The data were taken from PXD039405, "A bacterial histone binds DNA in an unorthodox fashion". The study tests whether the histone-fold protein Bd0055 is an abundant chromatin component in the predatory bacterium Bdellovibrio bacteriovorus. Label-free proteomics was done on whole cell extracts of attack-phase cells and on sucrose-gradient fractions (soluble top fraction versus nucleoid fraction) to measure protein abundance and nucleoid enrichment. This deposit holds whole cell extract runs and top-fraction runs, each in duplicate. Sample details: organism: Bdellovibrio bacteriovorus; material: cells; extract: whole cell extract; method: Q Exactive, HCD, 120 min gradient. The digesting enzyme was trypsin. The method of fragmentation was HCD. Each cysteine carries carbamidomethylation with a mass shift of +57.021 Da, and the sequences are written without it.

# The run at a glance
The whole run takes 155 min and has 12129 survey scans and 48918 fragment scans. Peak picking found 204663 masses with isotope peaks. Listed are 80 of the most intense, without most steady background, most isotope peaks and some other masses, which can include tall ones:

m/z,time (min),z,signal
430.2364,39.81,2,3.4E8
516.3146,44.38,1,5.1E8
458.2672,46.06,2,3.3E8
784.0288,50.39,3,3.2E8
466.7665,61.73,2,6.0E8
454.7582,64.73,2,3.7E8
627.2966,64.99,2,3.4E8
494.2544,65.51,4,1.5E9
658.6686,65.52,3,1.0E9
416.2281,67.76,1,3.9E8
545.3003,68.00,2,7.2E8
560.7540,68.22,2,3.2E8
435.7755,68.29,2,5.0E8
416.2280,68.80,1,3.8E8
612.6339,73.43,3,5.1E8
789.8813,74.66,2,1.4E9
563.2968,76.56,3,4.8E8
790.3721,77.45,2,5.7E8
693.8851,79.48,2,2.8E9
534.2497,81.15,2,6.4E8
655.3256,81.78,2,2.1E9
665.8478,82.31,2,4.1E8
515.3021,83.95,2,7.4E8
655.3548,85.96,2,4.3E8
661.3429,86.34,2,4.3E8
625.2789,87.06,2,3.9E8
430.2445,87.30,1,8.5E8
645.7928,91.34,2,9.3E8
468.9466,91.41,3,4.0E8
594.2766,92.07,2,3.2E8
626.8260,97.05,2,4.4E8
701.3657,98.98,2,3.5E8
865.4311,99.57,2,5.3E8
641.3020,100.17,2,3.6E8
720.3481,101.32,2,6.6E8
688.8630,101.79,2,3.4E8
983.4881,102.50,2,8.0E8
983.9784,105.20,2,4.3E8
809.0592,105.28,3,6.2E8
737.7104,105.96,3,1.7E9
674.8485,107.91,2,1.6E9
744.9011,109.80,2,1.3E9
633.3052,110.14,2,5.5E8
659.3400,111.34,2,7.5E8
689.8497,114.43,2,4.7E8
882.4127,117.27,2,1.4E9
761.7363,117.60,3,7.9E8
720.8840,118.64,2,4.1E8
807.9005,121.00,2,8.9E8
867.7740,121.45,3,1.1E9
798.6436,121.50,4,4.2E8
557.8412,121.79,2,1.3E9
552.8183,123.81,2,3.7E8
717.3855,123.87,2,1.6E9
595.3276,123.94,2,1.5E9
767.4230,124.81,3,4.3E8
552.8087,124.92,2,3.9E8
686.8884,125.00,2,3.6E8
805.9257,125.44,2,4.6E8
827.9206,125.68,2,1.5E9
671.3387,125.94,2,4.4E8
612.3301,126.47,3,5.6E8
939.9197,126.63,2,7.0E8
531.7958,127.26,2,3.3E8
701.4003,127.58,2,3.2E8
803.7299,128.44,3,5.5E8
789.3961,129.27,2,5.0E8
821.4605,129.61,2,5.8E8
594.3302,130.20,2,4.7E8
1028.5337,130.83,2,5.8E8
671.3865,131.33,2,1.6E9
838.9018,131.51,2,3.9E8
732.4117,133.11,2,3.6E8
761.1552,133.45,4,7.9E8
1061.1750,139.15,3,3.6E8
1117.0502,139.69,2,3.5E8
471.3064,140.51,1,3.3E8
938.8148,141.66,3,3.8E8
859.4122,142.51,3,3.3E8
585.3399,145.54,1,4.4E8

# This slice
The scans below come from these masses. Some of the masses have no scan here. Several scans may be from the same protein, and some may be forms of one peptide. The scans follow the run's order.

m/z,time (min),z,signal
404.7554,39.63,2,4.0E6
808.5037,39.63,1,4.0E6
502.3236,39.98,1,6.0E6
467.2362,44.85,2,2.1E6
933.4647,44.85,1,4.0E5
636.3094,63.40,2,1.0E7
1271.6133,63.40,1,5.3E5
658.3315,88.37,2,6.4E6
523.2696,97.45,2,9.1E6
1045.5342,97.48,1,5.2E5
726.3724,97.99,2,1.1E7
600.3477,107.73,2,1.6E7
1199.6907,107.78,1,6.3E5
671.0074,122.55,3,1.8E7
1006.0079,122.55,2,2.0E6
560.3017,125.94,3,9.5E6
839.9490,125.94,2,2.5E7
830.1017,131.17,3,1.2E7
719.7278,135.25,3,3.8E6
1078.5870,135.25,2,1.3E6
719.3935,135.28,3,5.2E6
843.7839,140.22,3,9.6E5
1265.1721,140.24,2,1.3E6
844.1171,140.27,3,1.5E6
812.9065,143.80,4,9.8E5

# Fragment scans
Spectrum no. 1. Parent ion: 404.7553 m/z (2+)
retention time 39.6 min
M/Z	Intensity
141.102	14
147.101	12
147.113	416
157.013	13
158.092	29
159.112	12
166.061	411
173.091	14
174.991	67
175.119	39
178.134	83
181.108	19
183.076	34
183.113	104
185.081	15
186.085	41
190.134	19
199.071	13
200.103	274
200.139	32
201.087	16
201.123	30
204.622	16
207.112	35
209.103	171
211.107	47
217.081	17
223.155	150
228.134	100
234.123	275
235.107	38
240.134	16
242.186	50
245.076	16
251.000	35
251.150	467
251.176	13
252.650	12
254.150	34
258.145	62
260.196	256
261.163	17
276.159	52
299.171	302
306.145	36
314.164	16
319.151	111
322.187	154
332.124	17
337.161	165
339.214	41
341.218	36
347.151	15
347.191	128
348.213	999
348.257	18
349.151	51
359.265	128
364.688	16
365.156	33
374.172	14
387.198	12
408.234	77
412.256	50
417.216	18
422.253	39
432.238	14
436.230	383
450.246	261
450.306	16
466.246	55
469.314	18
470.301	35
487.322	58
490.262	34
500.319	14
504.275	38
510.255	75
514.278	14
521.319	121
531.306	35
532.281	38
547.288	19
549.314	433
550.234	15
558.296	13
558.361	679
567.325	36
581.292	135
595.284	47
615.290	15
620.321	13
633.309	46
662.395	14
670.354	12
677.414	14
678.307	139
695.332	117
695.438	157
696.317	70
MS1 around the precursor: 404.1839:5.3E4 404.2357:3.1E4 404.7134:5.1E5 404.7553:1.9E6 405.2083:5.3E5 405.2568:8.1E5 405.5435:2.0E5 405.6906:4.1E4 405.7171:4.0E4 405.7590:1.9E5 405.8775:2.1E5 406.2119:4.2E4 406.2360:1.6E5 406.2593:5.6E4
Assignment: IHAQVLK
Conf.: 99%
Source protein: Beta sliding clamp (dnaN, Q6MRS0)
Assigned peaks: y1 = 147.113, y2 = 260.196, y3 = 359.265, y4 = 487.322, y5 = 558.361, y6^2+ = 348.213, b2 = 251.150, b3 = 322.187, b4 = 450.246, b5 = 549.314, b6 = 662.395, y2-H2O = 242.186, y4-H2O = 469.314, y4-NH3 = 470.301, b4-H2O = 432.238, b5-H2O = 531.306, b5-NH3 = 532.281, a2 = 223.155, a4 = 422.253, a5 = 521.319, internal HA-CO = 181.108, internal AQ = 200.103, internal QV-CO = 200.139, internal HA = 209.103, internal QV = 228.134, internal AQV = 299.171, internal HAQ = 337.161, internal QVL = 341.218, internal AQVL = 412.256, internal HAQV = 436.230

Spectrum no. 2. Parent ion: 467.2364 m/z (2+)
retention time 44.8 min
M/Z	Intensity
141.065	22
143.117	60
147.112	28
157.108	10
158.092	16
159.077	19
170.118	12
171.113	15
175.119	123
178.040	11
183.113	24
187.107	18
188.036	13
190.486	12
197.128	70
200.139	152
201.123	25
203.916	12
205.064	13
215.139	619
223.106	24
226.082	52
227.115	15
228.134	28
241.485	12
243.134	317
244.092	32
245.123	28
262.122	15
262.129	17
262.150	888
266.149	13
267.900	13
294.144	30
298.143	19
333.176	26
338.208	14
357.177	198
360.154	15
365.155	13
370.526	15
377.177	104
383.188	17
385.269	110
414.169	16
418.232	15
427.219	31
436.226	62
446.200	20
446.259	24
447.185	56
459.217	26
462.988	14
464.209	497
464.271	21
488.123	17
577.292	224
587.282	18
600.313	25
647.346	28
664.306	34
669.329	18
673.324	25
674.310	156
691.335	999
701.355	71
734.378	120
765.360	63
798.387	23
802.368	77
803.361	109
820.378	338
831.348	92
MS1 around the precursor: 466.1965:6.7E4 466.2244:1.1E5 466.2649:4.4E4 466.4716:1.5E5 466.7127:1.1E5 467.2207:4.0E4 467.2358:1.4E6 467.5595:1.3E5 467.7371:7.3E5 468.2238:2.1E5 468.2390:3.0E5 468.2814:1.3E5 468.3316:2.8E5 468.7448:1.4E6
Assignment: LENISDSR
Conf.: 99%
Source protein: PilZ domain-containing protein (Bd1007, Q6MP57)
Assigned peaks: y1 = 175.119, y2 = 262.150, y3 = 377.177, y4 = 464.209, y5 = 577.292, y6 = 691.335, y7 = 820.378, b2 = 243.134, b3 = 357.177, y1-H2O = 157.108, y1-NH3 = 158.092, y2-NH3 = 245.123, y3-NH3 = 360.154, y4-H2O = 446.200, y4-NH3 = 447.185, y6-H2O = 673.324, y6-NH3 = 674.310, y7-H2O = 802.368, a2 = 215.139, internal IS-H2O = 183.113, internal NI-CO = 200.139, internal IS = 201.123, internal EN-H2O = 226.082, internal NI = 228.134, internal EN = 244.092

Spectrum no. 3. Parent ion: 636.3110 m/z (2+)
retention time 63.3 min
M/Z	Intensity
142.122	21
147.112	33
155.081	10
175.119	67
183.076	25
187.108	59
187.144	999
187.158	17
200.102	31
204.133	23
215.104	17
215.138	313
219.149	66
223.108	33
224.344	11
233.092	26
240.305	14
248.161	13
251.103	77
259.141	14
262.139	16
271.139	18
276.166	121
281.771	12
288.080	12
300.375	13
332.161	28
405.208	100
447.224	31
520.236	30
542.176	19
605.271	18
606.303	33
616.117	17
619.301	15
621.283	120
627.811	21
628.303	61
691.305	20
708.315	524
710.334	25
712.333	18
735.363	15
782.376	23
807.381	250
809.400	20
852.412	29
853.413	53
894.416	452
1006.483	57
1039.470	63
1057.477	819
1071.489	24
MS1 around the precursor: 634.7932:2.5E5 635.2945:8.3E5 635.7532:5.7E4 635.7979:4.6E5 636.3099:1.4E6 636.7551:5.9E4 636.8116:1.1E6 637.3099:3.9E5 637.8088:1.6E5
Assignment: TIYSVSTDETR
Conf.: 99%
Source protein: Beta sliding clamp (dnaN, Q6MRS0)
Assigned peaks: y1 = 175.119, y2 = 276.166, y3 = 405.208, y4 = 520.236, y5 = 621.283, y6 = 708.315, y7 = 807.381, y8 = 894.416, y9 = 1057.477, b2 = 215.138, y2-NH3 = 259.141, y9-H2O = 1039.470, b4-H2O = 447.224, a2 = 187.144, internal SV = 187.108, internal YS-CO = 223.108, internal YS-H2O = 233.092, internal YS = 251.103

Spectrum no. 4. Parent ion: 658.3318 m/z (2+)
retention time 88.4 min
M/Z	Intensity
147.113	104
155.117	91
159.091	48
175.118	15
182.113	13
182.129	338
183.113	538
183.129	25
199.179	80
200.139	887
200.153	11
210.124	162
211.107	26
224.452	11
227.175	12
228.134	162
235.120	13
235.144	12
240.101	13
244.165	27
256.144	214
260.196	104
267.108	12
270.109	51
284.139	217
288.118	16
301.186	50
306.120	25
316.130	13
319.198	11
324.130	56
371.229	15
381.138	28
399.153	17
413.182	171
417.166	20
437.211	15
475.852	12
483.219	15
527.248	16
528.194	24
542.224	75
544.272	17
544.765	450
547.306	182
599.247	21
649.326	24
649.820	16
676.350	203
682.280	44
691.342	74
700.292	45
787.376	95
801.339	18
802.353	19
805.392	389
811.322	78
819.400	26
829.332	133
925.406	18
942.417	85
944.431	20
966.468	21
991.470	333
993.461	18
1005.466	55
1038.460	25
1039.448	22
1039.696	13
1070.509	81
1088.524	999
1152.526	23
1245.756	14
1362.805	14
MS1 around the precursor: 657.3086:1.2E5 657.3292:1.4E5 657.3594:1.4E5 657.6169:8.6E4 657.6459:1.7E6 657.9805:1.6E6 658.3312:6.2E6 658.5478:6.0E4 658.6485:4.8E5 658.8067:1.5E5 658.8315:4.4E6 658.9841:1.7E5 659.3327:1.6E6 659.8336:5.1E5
Assignment: QVPWEEGTEIK
Conf.: 99%
Source protein: PilZ domain-containing protein (Bd1007, Q6MP57)
Assigned peaks: y1 = 147.113, y2 = 260.196, y5 = 547.306, y6 = 676.350, y7 = 805.392, y8 = 991.470, y9 = 1088.524, y9^2+ = 544.765, b2 = 228.134, y3-H2O = 371.229, y7-H2O = 787.376, y9-H2O = 1070.509, b2-H2O = 210.124, b2-NH3 = 211.107, b9-H2O = 1038.460, b10-NH3 = 1152.526, a2 = 200.139, parent-H2O^2+ = 649.326, parent-NH3^2+ = 649.820, internal PW-CO = 256.144, internal EGT-H2O = 270.109, internal PW = 284.139, internal EGT = 288.118, internal WE = 316.130, internal PWE = 413.182, internal PWEE = 542.224, internal PWEEG = 599.247, internal PWEEGT = 700.292, immonium W = 159.091
Probably mixed in: ILGEHPGDGEFQFNEGPK (3+, m/z 657.65): b2 = 227.175, y2 = 244.165, y3 = 301.186, y5 = 544.272, y6 = 691.342, b8 = 819.400, y8 = 966.468, b10 = 1005.466

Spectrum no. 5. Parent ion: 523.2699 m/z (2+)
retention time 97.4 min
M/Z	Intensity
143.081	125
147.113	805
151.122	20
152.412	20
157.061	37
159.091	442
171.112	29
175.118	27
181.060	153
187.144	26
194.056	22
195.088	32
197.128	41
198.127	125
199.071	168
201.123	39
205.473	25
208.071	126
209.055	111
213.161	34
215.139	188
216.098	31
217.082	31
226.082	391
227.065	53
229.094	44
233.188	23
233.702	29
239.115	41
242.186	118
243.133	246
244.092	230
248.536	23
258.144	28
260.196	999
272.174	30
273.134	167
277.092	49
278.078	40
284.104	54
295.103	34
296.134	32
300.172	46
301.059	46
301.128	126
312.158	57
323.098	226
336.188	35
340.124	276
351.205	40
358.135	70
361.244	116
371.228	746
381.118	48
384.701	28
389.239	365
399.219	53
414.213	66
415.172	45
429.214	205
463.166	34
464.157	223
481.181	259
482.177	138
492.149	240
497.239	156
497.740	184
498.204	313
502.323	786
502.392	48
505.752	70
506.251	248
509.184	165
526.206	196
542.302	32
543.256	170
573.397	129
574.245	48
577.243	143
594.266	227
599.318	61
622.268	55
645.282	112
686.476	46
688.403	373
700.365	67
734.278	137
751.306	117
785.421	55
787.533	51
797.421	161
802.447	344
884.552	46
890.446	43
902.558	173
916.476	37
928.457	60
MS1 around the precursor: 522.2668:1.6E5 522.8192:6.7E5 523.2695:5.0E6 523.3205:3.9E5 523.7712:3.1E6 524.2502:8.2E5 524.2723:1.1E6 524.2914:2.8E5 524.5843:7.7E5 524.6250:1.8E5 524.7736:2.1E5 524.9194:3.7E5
Assignment: ENNWLEIK
Conf.: 99%
Source protein: Beta sliding clamp (dnaN, Q6MRS0)
Assigned peaks: y1 = 147.113, y2 = 260.196, y3 = 389.239, y4 = 502.323, y5 = 688.403, y6 = 802.447, b2 = 244.092, b3 = 358.135, y2-H2O = 242.186, y3-H2O = 371.228, y5-NH3^2+ = 336.188, y6-NH3 = 785.421, b2-H2O = 226.082, b2-NH3 = 227.065, b3-H2O = 340.124, b4-H2O = 526.206, a2 = 216.098, internal LE-CO = 215.139, internal NN = 229.094, internal LE = 243.133, internal WL-CO = 272.174, internal NW-CO = 273.134, internal WL = 300.172, internal NW = 301.128, internal NWL = 414.213, internal NNW = 415.172, internal WLE = 429.214, internal NWLE = 543.256, immonium W = 159.091

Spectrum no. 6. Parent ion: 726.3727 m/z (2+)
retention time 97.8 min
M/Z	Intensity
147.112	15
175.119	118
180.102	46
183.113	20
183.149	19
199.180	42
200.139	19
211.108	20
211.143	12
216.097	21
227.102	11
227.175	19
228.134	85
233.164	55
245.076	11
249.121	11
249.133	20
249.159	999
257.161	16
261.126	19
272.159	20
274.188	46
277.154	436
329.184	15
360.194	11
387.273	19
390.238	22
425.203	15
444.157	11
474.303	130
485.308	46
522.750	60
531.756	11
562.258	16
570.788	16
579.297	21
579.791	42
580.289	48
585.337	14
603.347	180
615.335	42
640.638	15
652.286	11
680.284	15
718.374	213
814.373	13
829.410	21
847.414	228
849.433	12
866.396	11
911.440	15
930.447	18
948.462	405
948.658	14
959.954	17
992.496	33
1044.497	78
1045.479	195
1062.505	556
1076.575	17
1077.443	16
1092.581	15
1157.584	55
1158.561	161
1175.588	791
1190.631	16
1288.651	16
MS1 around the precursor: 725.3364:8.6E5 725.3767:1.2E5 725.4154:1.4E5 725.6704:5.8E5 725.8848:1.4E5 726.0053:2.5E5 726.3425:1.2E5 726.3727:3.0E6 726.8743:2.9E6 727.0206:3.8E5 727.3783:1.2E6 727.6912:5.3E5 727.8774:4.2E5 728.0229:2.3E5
Assignment: YILNTEDESLVR
Conf.: 99%
Source protein: PilZ domain-containing protein (Bd1007, Q6MP57)
Assigned peaks: y1 = 175.119, y2 = 274.188, y3 = 387.273, y4 = 474.303, y5 = 603.347, y6 = 718.374, y7 = 847.414, y8 = 948.462, y9 = 1062.505, y9^2+ = 531.756, y10 = 1175.588, b2 = 277.154, b3 = 390.238, y2-NH3 = 257.161, y5-H2O = 585.337, y7-H2O = 829.410, y8-H2O = 930.447, y9-H2O = 1044.497, y9-NH3 = 1045.479, y9-H2O^2+ = 522.750, y10-H2O = 1157.584, y10-NH3 = 1158.561, y10-H2O^2+ = 579.297, a2 = 249.159, internal IL-CO = 199.180, internal LN-CO = 200.139, internal NT = 216.097, internal IL = 227.175, internal LN = 228.134, internal ED = 245.076, internal LNT = 329.184

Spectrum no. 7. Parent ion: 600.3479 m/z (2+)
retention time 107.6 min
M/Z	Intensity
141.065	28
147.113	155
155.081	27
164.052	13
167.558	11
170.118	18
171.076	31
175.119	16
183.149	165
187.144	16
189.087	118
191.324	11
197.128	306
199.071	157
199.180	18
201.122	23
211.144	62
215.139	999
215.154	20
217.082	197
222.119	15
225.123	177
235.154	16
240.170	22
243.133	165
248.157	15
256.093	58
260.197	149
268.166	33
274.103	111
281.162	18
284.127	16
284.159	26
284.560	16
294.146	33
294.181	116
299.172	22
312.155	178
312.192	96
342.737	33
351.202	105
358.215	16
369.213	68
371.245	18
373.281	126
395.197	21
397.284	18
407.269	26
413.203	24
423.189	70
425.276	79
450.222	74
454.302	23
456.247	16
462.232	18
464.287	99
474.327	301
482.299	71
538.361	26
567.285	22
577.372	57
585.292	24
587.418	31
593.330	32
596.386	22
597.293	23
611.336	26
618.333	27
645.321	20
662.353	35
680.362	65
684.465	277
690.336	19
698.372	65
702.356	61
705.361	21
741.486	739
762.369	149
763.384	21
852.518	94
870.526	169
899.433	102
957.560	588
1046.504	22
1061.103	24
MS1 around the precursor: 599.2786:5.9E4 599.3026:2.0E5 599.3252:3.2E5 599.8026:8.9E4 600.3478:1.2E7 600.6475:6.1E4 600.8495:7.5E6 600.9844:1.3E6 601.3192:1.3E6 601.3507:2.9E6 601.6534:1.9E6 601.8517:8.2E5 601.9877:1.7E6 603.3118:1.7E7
Assignment: ELSEGPITLIK
Conf.: 99%
Source protein: Beta sliding clamp (dnaN, Q6MRS0)
Assigned peaks: y1 = 147.113, y2 = 260.197, y3 = 373.281, y4 = 474.327, y5 = 587.418, y6 = 684.465, y6^2+ = 342.737, y7 = 741.486, y7^2+ = 371.245, y8 = 870.526, y9 = 957.560, b2 = 243.133, y8-H2O = 852.518, b2-H2O = 225.123, b3-H2O = 312.155, a2 = 215.139, internal GP = 155.081, internal PI-CO = 183.149, internal SE-CO = 189.087, internal SE-H2O = 199.071, internal LS = 201.122, internal PI = 211.144, internal SE = 217.082, internal SEG-H2O = 256.093, internal GPI = 268.166, internal SEG = 274.103, internal PIT-H2O = 294.181, internal PIT = 312.192, internal GPIT = 369.213, internal PITL = 425.276, internal PITLI = 538.361

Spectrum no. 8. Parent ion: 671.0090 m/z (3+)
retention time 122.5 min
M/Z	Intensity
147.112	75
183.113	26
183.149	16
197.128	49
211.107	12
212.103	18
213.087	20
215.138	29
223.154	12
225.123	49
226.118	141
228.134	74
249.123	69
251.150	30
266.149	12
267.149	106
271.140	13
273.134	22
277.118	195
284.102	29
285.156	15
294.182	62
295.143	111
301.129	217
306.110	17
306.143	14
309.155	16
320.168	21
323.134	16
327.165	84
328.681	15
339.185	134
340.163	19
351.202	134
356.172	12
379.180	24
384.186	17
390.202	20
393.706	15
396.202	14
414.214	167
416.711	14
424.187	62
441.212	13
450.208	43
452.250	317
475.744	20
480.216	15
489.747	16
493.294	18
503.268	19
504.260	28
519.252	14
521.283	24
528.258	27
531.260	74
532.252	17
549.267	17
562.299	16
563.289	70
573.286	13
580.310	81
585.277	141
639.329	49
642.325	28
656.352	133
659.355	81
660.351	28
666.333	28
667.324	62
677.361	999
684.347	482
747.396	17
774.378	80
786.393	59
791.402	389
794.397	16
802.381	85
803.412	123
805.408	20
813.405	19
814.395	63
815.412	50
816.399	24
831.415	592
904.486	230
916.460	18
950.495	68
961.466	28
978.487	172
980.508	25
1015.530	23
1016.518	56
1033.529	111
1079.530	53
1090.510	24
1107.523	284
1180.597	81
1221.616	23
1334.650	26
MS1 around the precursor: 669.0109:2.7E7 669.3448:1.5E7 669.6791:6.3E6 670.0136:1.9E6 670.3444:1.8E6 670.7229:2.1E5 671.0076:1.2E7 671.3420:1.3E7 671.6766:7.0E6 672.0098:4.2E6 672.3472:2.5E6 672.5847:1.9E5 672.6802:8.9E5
Assignment: YHLNGVFFELNPQTGFK
Conf.: 99%
Source protein: Beta sliding clamp (dnaN, Q6MRS0)
Assigned peaks: y1 = 147.112, y2 = 294.182, y3 = 351.202, y4 = 452.250, y5 = 580.310, y6 = 677.361, y6^2+ = 339.185, y7 = 791.402, y7^2+ = 396.202, y8 = 904.486, y9 = 1033.529, y10 = 1180.597, b2 = 301.129, b3 = 414.214, b4 = 528.258, b5 = 585.277, b6 = 684.347, b7 = 831.415, b8 = 978.487, b8^2+ = 489.747, b9 = 1107.523, b11 = 1334.650, y5-H2O = 562.299, y5-NH3 = 563.289, y6-H2O = 659.355, y7-NH3 = 774.378, y9-H2O = 1015.530, b6-H2O = 666.333, b6-NH3 = 667.324, b7-H2O = 813.405, b7-NH3 = 814.395, b8-NH3 = 961.466, b9-NH3 = 1090.510, a2 = 273.134, a6 = 656.352, a9 = 1079.530, internal NP = 212.103, internal HL-CO = 223.154, internal PQ = 226.118, internal LN = 228.134, internal FE-CO = 249.123, internal HL = 251.150, internal FF-CO = 267.149, internal NGV = 271.140, internal FE = 277.118, internal LNG = 285.156, internal FF = 295.143, internal TGF = 306.143, internal PQT-H2O = 309.155, internal PQT = 327.165, internal NPQ = 340.163, internal PQTG = 384.186, internal FEL = 390.202, internal FFE = 424.187, internal NPQT = 441.212

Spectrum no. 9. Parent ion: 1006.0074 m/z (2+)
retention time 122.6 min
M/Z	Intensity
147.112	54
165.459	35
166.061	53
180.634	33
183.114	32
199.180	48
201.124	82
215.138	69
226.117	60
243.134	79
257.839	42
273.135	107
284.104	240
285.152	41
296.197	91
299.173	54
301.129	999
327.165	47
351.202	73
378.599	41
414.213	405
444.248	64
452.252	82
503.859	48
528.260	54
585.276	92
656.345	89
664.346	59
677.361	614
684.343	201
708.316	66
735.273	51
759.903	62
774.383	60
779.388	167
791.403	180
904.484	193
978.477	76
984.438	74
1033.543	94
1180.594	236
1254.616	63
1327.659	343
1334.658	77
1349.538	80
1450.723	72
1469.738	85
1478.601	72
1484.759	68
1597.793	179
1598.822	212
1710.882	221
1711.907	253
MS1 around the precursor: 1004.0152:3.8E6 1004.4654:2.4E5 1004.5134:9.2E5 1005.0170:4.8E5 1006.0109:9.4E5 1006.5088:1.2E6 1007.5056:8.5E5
Same neutral mass as scan 8, in a different charge state and at about the same time. The peaks in common include scan 8's y1, y3, y4, y6, y7, y8, y9 and y10.
Assignment: YHLNGVFFELNPQTGFK
Conf.: 99%
Source protein: Beta sliding clamp (dnaN, Q6MRS0)
Assigned peaks: y1 = 147.112, y3 = 351.202, y4 = 452.252, y6 = 677.361, y7 = 791.403, y8 = 904.484, y9 = 1033.543, y10 = 1180.594, y11 = 1327.659, y11^2+ = 664.346, y14 = 1597.793, y15 = 1710.882, b2 = 301.129, b3 = 414.213, b4 = 528.260, b5 = 585.276, b6 = 684.343, b8 = 978.477, b11 = 1334.658, y7-NH3 = 774.383, a2 = 273.135, a6 = 656.345, internal EL-CO = 215.138, internal PQ = 226.117, internal EL = 243.134, internal PQT = 327.165

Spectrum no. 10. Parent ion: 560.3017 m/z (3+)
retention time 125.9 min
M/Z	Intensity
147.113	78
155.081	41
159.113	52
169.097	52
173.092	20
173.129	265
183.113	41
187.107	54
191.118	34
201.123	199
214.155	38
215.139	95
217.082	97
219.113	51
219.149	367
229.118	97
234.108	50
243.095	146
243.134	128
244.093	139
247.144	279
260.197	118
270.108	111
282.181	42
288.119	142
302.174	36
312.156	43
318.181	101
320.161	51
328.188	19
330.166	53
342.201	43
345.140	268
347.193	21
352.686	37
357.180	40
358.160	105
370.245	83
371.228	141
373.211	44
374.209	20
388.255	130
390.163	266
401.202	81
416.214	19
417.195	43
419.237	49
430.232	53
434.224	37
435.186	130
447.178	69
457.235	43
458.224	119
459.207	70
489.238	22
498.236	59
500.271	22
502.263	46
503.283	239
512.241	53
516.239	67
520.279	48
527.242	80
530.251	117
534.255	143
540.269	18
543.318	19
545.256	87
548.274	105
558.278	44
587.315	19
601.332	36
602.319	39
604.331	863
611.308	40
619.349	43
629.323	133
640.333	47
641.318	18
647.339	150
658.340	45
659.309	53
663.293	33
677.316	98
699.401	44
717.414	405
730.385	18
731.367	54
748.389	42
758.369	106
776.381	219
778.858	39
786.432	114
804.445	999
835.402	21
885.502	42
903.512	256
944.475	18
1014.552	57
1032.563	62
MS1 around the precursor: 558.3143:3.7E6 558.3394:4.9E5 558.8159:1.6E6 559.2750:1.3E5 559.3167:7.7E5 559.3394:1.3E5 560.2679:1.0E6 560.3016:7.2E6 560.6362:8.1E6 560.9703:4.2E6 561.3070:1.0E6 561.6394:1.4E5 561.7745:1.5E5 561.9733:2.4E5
Assignment: VFATDLEVSLTDQIK
Conf.: 99%
Source protein: Beta sliding clamp (dnaN, Q6MRS0)
Assigned peaks: y1 = 147.113, y2 = 260.197, y3 = 388.255, y4 = 503.283, y5 = 604.331, y6 = 717.414, y7 = 804.445, y8 = 903.512, y9 = 1032.563, b2 = 247.144, b3 = 318.181, b5 = 534.255, b6 = 647.339, b7 = 776.381, y3-H2O = 370.245, y3-NH3 = 371.228, y6-H2O = 699.401, y7-H2O = 786.432, y8-H2O = 885.502, y9-H2O = 1014.552, b6-H2O = 629.323, b7-H2O = 758.369, b9-H2O = 944.475, a2 = 219.149, a6 = 619.349, a7 = 748.389, internal AT-H2O = 155.081, internal VS-CO = 159.113, internal VS-H2O = 169.097, internal AT = 173.092, internal SL-CO = 173.129, internal SL-H2O = 183.113, internal VS = 187.107, internal FA-CO = 191.118, internal SL = 201.123, internal LT = 215.139, internal TD = 217.082, internal FA = 219.113, internal DL = 229.118, internal LE = 243.134, internal DQ = 244.093, internal ATD-H2O = 270.108, internal ATD = 288.119, internal TDL-H2O = 312.156, internal FAT = 320.161, internal TDL = 330.166, internal LEV = 342.201, internal TDQ = 345.140, internal DLE = 358.160, internal ATDL = 401.202, internal SLTD = 417.195, internal FATD = 435.186, internal LTDQ = 458.224, internal TDLE = 459.207

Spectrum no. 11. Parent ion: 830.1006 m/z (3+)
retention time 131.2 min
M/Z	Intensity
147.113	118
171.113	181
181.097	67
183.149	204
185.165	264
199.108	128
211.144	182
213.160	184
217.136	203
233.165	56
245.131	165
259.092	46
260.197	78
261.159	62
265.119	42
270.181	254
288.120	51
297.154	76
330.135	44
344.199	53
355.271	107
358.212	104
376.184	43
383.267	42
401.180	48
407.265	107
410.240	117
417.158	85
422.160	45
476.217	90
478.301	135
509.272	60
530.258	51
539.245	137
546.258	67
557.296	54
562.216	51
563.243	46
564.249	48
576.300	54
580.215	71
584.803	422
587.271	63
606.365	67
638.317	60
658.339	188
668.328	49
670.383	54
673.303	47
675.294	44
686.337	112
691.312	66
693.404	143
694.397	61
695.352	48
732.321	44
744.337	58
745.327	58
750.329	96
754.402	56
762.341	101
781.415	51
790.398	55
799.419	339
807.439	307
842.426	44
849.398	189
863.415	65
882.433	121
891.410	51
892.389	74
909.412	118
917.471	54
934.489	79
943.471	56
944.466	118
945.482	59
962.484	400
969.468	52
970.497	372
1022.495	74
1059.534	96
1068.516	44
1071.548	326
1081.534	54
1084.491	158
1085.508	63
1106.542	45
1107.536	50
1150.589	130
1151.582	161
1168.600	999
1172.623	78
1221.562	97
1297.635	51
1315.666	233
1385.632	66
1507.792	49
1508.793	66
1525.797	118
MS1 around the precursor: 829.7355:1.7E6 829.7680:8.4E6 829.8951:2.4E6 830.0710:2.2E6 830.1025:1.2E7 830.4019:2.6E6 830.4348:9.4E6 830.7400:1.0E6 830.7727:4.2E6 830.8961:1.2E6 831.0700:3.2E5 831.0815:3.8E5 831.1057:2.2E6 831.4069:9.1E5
Assignment: IVGISAEEYPIFPTYNSQAFIK with an M+1 precursor
Conf.: 99%
Source protein: Beta sliding clamp (dnaN, Q6MRS0)
Assigned peaks: y1 = 147.113, y2 = 260.197, y3 = 407.265, y4 = 478.301, y5 = 606.365, y7 = 807.439, y8 = 970.497, y9 = 1071.548, y10 = 1168.600, y10^2+ = 584.803, y11 = 1315.666, y11^2+ = 658.339, y13 = 1525.797, b2 = 213.160, b3 = 270.181, b4 = 383.267, b7 = 670.383, b8 = 799.419, b9 = 962.484, b10 = 1059.534, b11 = 1172.623, y10-H2O = 1150.589, y10-NH3 = 1151.582, y13-H2O = 1507.792, y13-NH3 = 1508.793, y13-H2O^2+ = 754.402, b8-H2O = 781.415, b9-H2O = 944.466, a2 = 185.165, a4 = 355.271, a9 = 934.489, internal GI = 171.113, internal PT-H2O = 181.097, internal PI-CO = 183.149, internal PT = 199.108, internal PI = 211.144, internal FP-CO = 217.136, internal IF-CO = 233.165, internal FP = 245.131, internal EE = 259.092, internal IF = 261.159, internal TY = 265.119, internal SAE = 288.120, internal PIF = 358.212, internal NSQA = 401.180, internal EEY = 422.160, internal PTYN = 476.217, internal PTYNS = 563.243, internal PTYNS isotope = 564.249

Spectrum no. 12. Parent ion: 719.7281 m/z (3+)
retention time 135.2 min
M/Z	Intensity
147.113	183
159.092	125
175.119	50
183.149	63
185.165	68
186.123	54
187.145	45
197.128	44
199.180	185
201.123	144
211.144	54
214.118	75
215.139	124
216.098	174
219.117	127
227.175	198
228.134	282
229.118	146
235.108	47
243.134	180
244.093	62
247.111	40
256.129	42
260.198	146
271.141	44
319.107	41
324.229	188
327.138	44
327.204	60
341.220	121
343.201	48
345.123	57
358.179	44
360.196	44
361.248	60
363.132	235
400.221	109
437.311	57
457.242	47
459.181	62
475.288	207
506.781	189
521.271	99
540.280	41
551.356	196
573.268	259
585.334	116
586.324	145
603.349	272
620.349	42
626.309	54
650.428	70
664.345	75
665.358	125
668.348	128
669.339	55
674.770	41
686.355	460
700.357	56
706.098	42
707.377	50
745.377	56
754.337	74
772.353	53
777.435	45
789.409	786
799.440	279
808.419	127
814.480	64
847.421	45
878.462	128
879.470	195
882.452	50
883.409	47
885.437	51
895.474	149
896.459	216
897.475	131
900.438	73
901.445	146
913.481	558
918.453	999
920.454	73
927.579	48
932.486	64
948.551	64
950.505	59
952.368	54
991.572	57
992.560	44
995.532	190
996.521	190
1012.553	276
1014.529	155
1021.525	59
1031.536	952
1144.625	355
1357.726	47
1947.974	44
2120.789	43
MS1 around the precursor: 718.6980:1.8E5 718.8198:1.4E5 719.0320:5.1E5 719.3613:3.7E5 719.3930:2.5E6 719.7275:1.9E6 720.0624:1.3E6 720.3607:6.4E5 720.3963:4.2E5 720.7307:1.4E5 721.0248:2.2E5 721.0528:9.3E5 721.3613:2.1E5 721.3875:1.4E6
Assignment: NTM(ox)PILINVLLEADQNTLK with an M+1 precursor
Conf.: 99%
Source protein: Beta sliding clamp (dnaN, Q6MRS0)
Assigned peaks: y1 = 147.113, y2 = 260.198, y3 = 361.248, y4 = 475.288, y5 = 603.349, y7 = 789.409, y8 = 918.453, y9 = 1031.536, y10 = 1144.625, y12 = 1357.726, b2 = 216.098, b3 = 363.132, b5 = 573.268, b6 = 686.355, b7 = 799.440, b8 = 913.481, b9 = 1012.553, y5-H2O = 585.334, y5-NH3 = 586.324, y6-H2O = 700.357, y8-H2O = 900.438, b3-H2O = 345.123, b6-H2O = 668.348, b8-H2O = 895.474, b8-NH3 = 896.459, b9-CH4SO = 948.551, b9-NH3 = 995.532, internal PI-CO = 183.149, internal NV-CO = 186.123, internal TL-CO = 187.145, internal TL-H2O = 197.128, internal IL-CO = 199.180, internal PI = 211.144, internal NV = 214.118, internal TL = 215.139, internal IL = 227.175, internal IN = 228.134, internal LE = 243.134, internal DQ = 244.093, internal PIL = 324.229, internal INV = 327.204, internal LIN = 341.220, internal M(ox)PI = 358.179, internal PILI = 437.311, internal QNTL = 457.242, internal DQNT = 459.181, internal PILIN = 551.356, internal PILINV = 650.428, y8-H2O isotope = 901.445

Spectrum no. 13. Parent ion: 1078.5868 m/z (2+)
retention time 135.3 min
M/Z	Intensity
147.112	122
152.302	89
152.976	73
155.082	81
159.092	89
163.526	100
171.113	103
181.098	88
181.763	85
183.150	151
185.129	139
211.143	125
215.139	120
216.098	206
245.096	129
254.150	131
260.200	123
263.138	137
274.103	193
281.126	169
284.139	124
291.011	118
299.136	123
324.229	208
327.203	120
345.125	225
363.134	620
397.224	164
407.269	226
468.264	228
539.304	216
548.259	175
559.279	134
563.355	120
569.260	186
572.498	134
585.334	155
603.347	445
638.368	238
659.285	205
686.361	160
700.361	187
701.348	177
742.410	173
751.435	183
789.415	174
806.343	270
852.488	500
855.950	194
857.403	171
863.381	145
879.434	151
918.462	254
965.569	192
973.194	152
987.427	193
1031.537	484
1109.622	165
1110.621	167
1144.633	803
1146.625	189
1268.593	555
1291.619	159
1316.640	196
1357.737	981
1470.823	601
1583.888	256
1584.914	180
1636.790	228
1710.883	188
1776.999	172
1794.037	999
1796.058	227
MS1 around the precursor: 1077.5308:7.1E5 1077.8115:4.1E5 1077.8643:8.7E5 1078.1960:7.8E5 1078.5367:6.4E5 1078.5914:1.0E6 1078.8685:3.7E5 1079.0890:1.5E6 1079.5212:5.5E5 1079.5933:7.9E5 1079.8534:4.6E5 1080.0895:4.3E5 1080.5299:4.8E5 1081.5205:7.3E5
Assignment: NTM(ox)PILINVLLEADQNTLK
Conf.: 99%
Source protein: Beta sliding clamp (dnaN, Q6MRS0)
Assigned peaks: y1 = 147.112, y2 = 260.200, y5 = 603.347, y7 = 789.415, y8 = 918.462, y9 = 1031.537, y10 = 1144.633, y12 = 1357.737, y13 = 1470.823, y14 = 1583.888, y16 = 1794.037, b2 = 216.098, b3 = 363.134, b6 = 686.361, y5-H2O = 585.334, y6-H2O = 700.361, y6-NH3 = 701.348, y16-NH3 = 1776.999, b3-CH4SO = 299.136, b3-H2O = 345.125, internal PI-CO = 183.150, internal PI = 211.143, internal TL = 215.139, internal M(ox)P = 245.096, internal PIL = 324.229, internal INV = 327.203

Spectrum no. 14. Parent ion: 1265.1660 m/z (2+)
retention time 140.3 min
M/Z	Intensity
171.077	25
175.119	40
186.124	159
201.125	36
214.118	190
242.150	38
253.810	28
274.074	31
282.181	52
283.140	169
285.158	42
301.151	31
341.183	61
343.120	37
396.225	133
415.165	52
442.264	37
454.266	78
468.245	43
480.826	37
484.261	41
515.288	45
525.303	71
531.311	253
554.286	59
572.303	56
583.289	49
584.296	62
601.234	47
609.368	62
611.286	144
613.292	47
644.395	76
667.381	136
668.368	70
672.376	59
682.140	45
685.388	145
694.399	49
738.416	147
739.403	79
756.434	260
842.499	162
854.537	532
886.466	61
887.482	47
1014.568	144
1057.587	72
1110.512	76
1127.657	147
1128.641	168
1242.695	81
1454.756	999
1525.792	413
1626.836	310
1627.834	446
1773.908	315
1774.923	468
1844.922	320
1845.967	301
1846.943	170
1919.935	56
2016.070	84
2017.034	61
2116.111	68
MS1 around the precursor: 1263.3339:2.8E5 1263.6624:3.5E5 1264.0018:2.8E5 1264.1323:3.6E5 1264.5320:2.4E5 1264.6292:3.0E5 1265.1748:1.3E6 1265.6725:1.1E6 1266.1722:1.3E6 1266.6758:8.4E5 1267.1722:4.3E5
Assignment: NVSLTGLAFTAPDDLCPLLGEVVK
Conf.: 99%
Source protein: PilZ domain-containing protein (Bd1007, Q6MP57)
Assigned peaks: y5 = 531.311, y6 = 644.395, y8 = 854.537, y9 = 1014.568, y10 = 1127.657, y11 = 1242.695, y13 = 1454.756, y14 = 1525.792, y15 = 1626.836, y16 = 1773.908, y17 = 1844.922, y20 = 2116.111, b2 = 214.118, b3 = 301.151, b5 = 515.288, b6 = 572.303, b7 = 685.388, b8 = 756.434, b3-H2O = 283.140, b4-H2O = 396.225, b6-H2O = 554.286, b7-H2O = 667.381, b7-NH3 = 668.368, b8-H2O = 738.416, b8-NH3 = 739.403, b9-NH3 = 886.466, b11-H2O = 1057.587, a2 = 186.124, internal SL = 201.125, internal GLA = 242.150, internal LCPL = 484.261, y15 isotope = 1627.834, y16 isotope = 1774.923

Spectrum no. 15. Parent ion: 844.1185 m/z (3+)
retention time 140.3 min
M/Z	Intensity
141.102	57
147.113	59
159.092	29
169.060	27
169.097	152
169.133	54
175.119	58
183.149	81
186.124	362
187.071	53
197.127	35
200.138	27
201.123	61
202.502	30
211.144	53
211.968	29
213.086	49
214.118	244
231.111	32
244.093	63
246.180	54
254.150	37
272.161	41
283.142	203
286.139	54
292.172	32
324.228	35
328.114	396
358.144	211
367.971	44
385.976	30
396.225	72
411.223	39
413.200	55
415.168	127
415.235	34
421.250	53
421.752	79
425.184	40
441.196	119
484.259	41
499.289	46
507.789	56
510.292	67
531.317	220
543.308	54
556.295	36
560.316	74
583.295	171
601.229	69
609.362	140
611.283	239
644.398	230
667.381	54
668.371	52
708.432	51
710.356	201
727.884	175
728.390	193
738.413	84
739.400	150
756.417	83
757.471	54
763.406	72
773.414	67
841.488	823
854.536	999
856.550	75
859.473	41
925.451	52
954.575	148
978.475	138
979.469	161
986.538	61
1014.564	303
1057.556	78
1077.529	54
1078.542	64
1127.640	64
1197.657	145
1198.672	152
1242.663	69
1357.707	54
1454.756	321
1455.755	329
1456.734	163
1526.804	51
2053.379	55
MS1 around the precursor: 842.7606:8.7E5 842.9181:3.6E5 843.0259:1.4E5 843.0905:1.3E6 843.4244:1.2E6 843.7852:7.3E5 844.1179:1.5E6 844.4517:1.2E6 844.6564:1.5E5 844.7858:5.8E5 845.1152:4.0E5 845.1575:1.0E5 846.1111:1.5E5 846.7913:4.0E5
Assignment: NVSLTGLAFTAPDDLCPLLGEVVK with an M+1 precursor
Conf.: 99%
Source protein: PilZ domain-containing protein (Bd1007, Q6MP57)
Assigned peaks: y1 = 147.113, y2 = 246.180, y5 = 531.317, y6 = 644.398, y7 = 757.471, y8 = 854.536, y9 = 1014.564, y9^2+ = 507.789, y10 = 1127.640, y11 = 1242.663, y12 = 1357.707, y13 = 1454.756, y13^2+ = 727.884, y14^2+ = 763.406, b2 = 214.118, b8 = 756.417, b3-H2O = 283.142, b4-H2O = 396.225, b7-H2O = 667.381, b7-NH3 = 668.371, b8-H2O = 738.413, b8-NH3 = 739.400, b10-H2O = 986.538, b11-H2O = 1057.556, a2 = 186.124, internal AP-CO = 141.102, internal GE-H2O = 169.060, internal AP = 169.097, internal PL-CO = 183.149, internal GE = 187.071, internal SL = 201.123, internal PL = 211.144, internal PD = 213.086, internal LTG-H2O = 254.150, internal LTG = 272.161, internal GEV = 286.139, internal PLL = 324.228, internal PDD = 328.114, internal PDDL = 441.196, internal LCPL = 484.259, internal PLLGE = 510.292, internal PDDLC = 601.229, internal PLLGEV = 609.362, y13^2+ isotope = 728.390, y13 isotope = 1455.755

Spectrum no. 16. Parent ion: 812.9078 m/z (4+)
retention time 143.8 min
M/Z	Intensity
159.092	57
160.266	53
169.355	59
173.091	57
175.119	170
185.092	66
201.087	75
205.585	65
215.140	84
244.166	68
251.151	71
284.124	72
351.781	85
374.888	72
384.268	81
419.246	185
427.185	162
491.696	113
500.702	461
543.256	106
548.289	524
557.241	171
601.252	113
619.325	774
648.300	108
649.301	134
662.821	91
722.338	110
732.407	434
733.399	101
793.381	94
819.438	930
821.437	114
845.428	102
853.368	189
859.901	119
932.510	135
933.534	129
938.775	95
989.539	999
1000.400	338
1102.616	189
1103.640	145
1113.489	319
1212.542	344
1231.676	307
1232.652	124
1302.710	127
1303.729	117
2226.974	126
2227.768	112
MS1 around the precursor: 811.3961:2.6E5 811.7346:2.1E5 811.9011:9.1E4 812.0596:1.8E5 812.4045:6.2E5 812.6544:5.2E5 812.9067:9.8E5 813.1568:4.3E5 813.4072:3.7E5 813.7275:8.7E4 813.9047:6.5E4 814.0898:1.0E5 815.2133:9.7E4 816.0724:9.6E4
Assignment: no reliable match

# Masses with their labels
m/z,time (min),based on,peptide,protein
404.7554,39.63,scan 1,IHAQVLK,dnaN
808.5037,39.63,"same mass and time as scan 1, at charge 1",IHAQVLK,dnaN
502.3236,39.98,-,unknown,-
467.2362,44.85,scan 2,LENISDSR,PilZ domain-containing protein (Q6MP57)
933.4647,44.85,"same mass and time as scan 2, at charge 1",LENISDSR,PilZ domain-containing protein (Q6MP57)
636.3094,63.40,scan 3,TIYSVSTDETR,dnaN
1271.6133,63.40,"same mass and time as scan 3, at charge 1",TIYSVSTDETR,dnaN
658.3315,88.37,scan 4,QVPWEEGTEIK,PilZ domain-containing protein (Q6MP57)
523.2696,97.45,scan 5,ENNWLEIK,dnaN
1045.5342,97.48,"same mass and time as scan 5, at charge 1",ENNWLEIK,dnaN
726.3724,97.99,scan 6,YILNTEDESLVR,PilZ domain-containing protein (Q6MP57)
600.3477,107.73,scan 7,ELSEGPITLIK,dnaN
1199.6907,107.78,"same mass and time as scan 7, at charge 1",ELSEGPITLIK,dnaN
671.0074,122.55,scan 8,YHLNGVFFELNPQTGFK,dnaN
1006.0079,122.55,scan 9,YHLNGVFFELNPQTGFK,dnaN
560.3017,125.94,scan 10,VFATDLEVSLTDQIK,dnaN
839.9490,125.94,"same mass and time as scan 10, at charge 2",VFATDLEVSLTDQIK,dnaN
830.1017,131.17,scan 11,IVGISAEEYPIFPTYNSQAFIK with an M+1 precursor,dnaN
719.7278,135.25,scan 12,NTM(ox)PILINVLLEADQNTLK with an M+1 precursor,dnaN
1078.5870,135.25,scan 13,NTM(ox)PILINVLLEADQNTLK,dnaN
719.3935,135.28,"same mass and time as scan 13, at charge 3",NTM(ox)PILINVLLEADQNTLK,dnaN
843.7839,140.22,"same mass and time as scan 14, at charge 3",NVSLTGLAFTAPDDLCPLLGEVVK,PilZ domain-containing protein (Q6MP57)
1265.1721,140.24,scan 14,NVSLTGLAFTAPDDLCPLLGEVVK,PilZ domain-containing protein (Q6MP57)
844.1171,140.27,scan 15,NVSLTGLAFTAPDDLCPLLGEVVK with an M+1 precursor,PilZ domain-containing protein (Q6MP57)
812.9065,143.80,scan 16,unknown,-

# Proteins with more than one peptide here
- Scans 1, 3, 5, 7, 8, 9, 10, 11, 12 and 13: 8 peptides of Beta sliding clamp (dnaN, Q6MRS0). These scans cover residues 25-58, 80-90, 92-99, 107-135 and 141-168 of its 368 residues.
- Scans 2, 4, 6, 14 and 15: 4 peptides of PilZ domain-containing protein (Bd1007, Q6MP57). These scans cover residues 14-25, 31-65 and 85-92 of its 180 residues.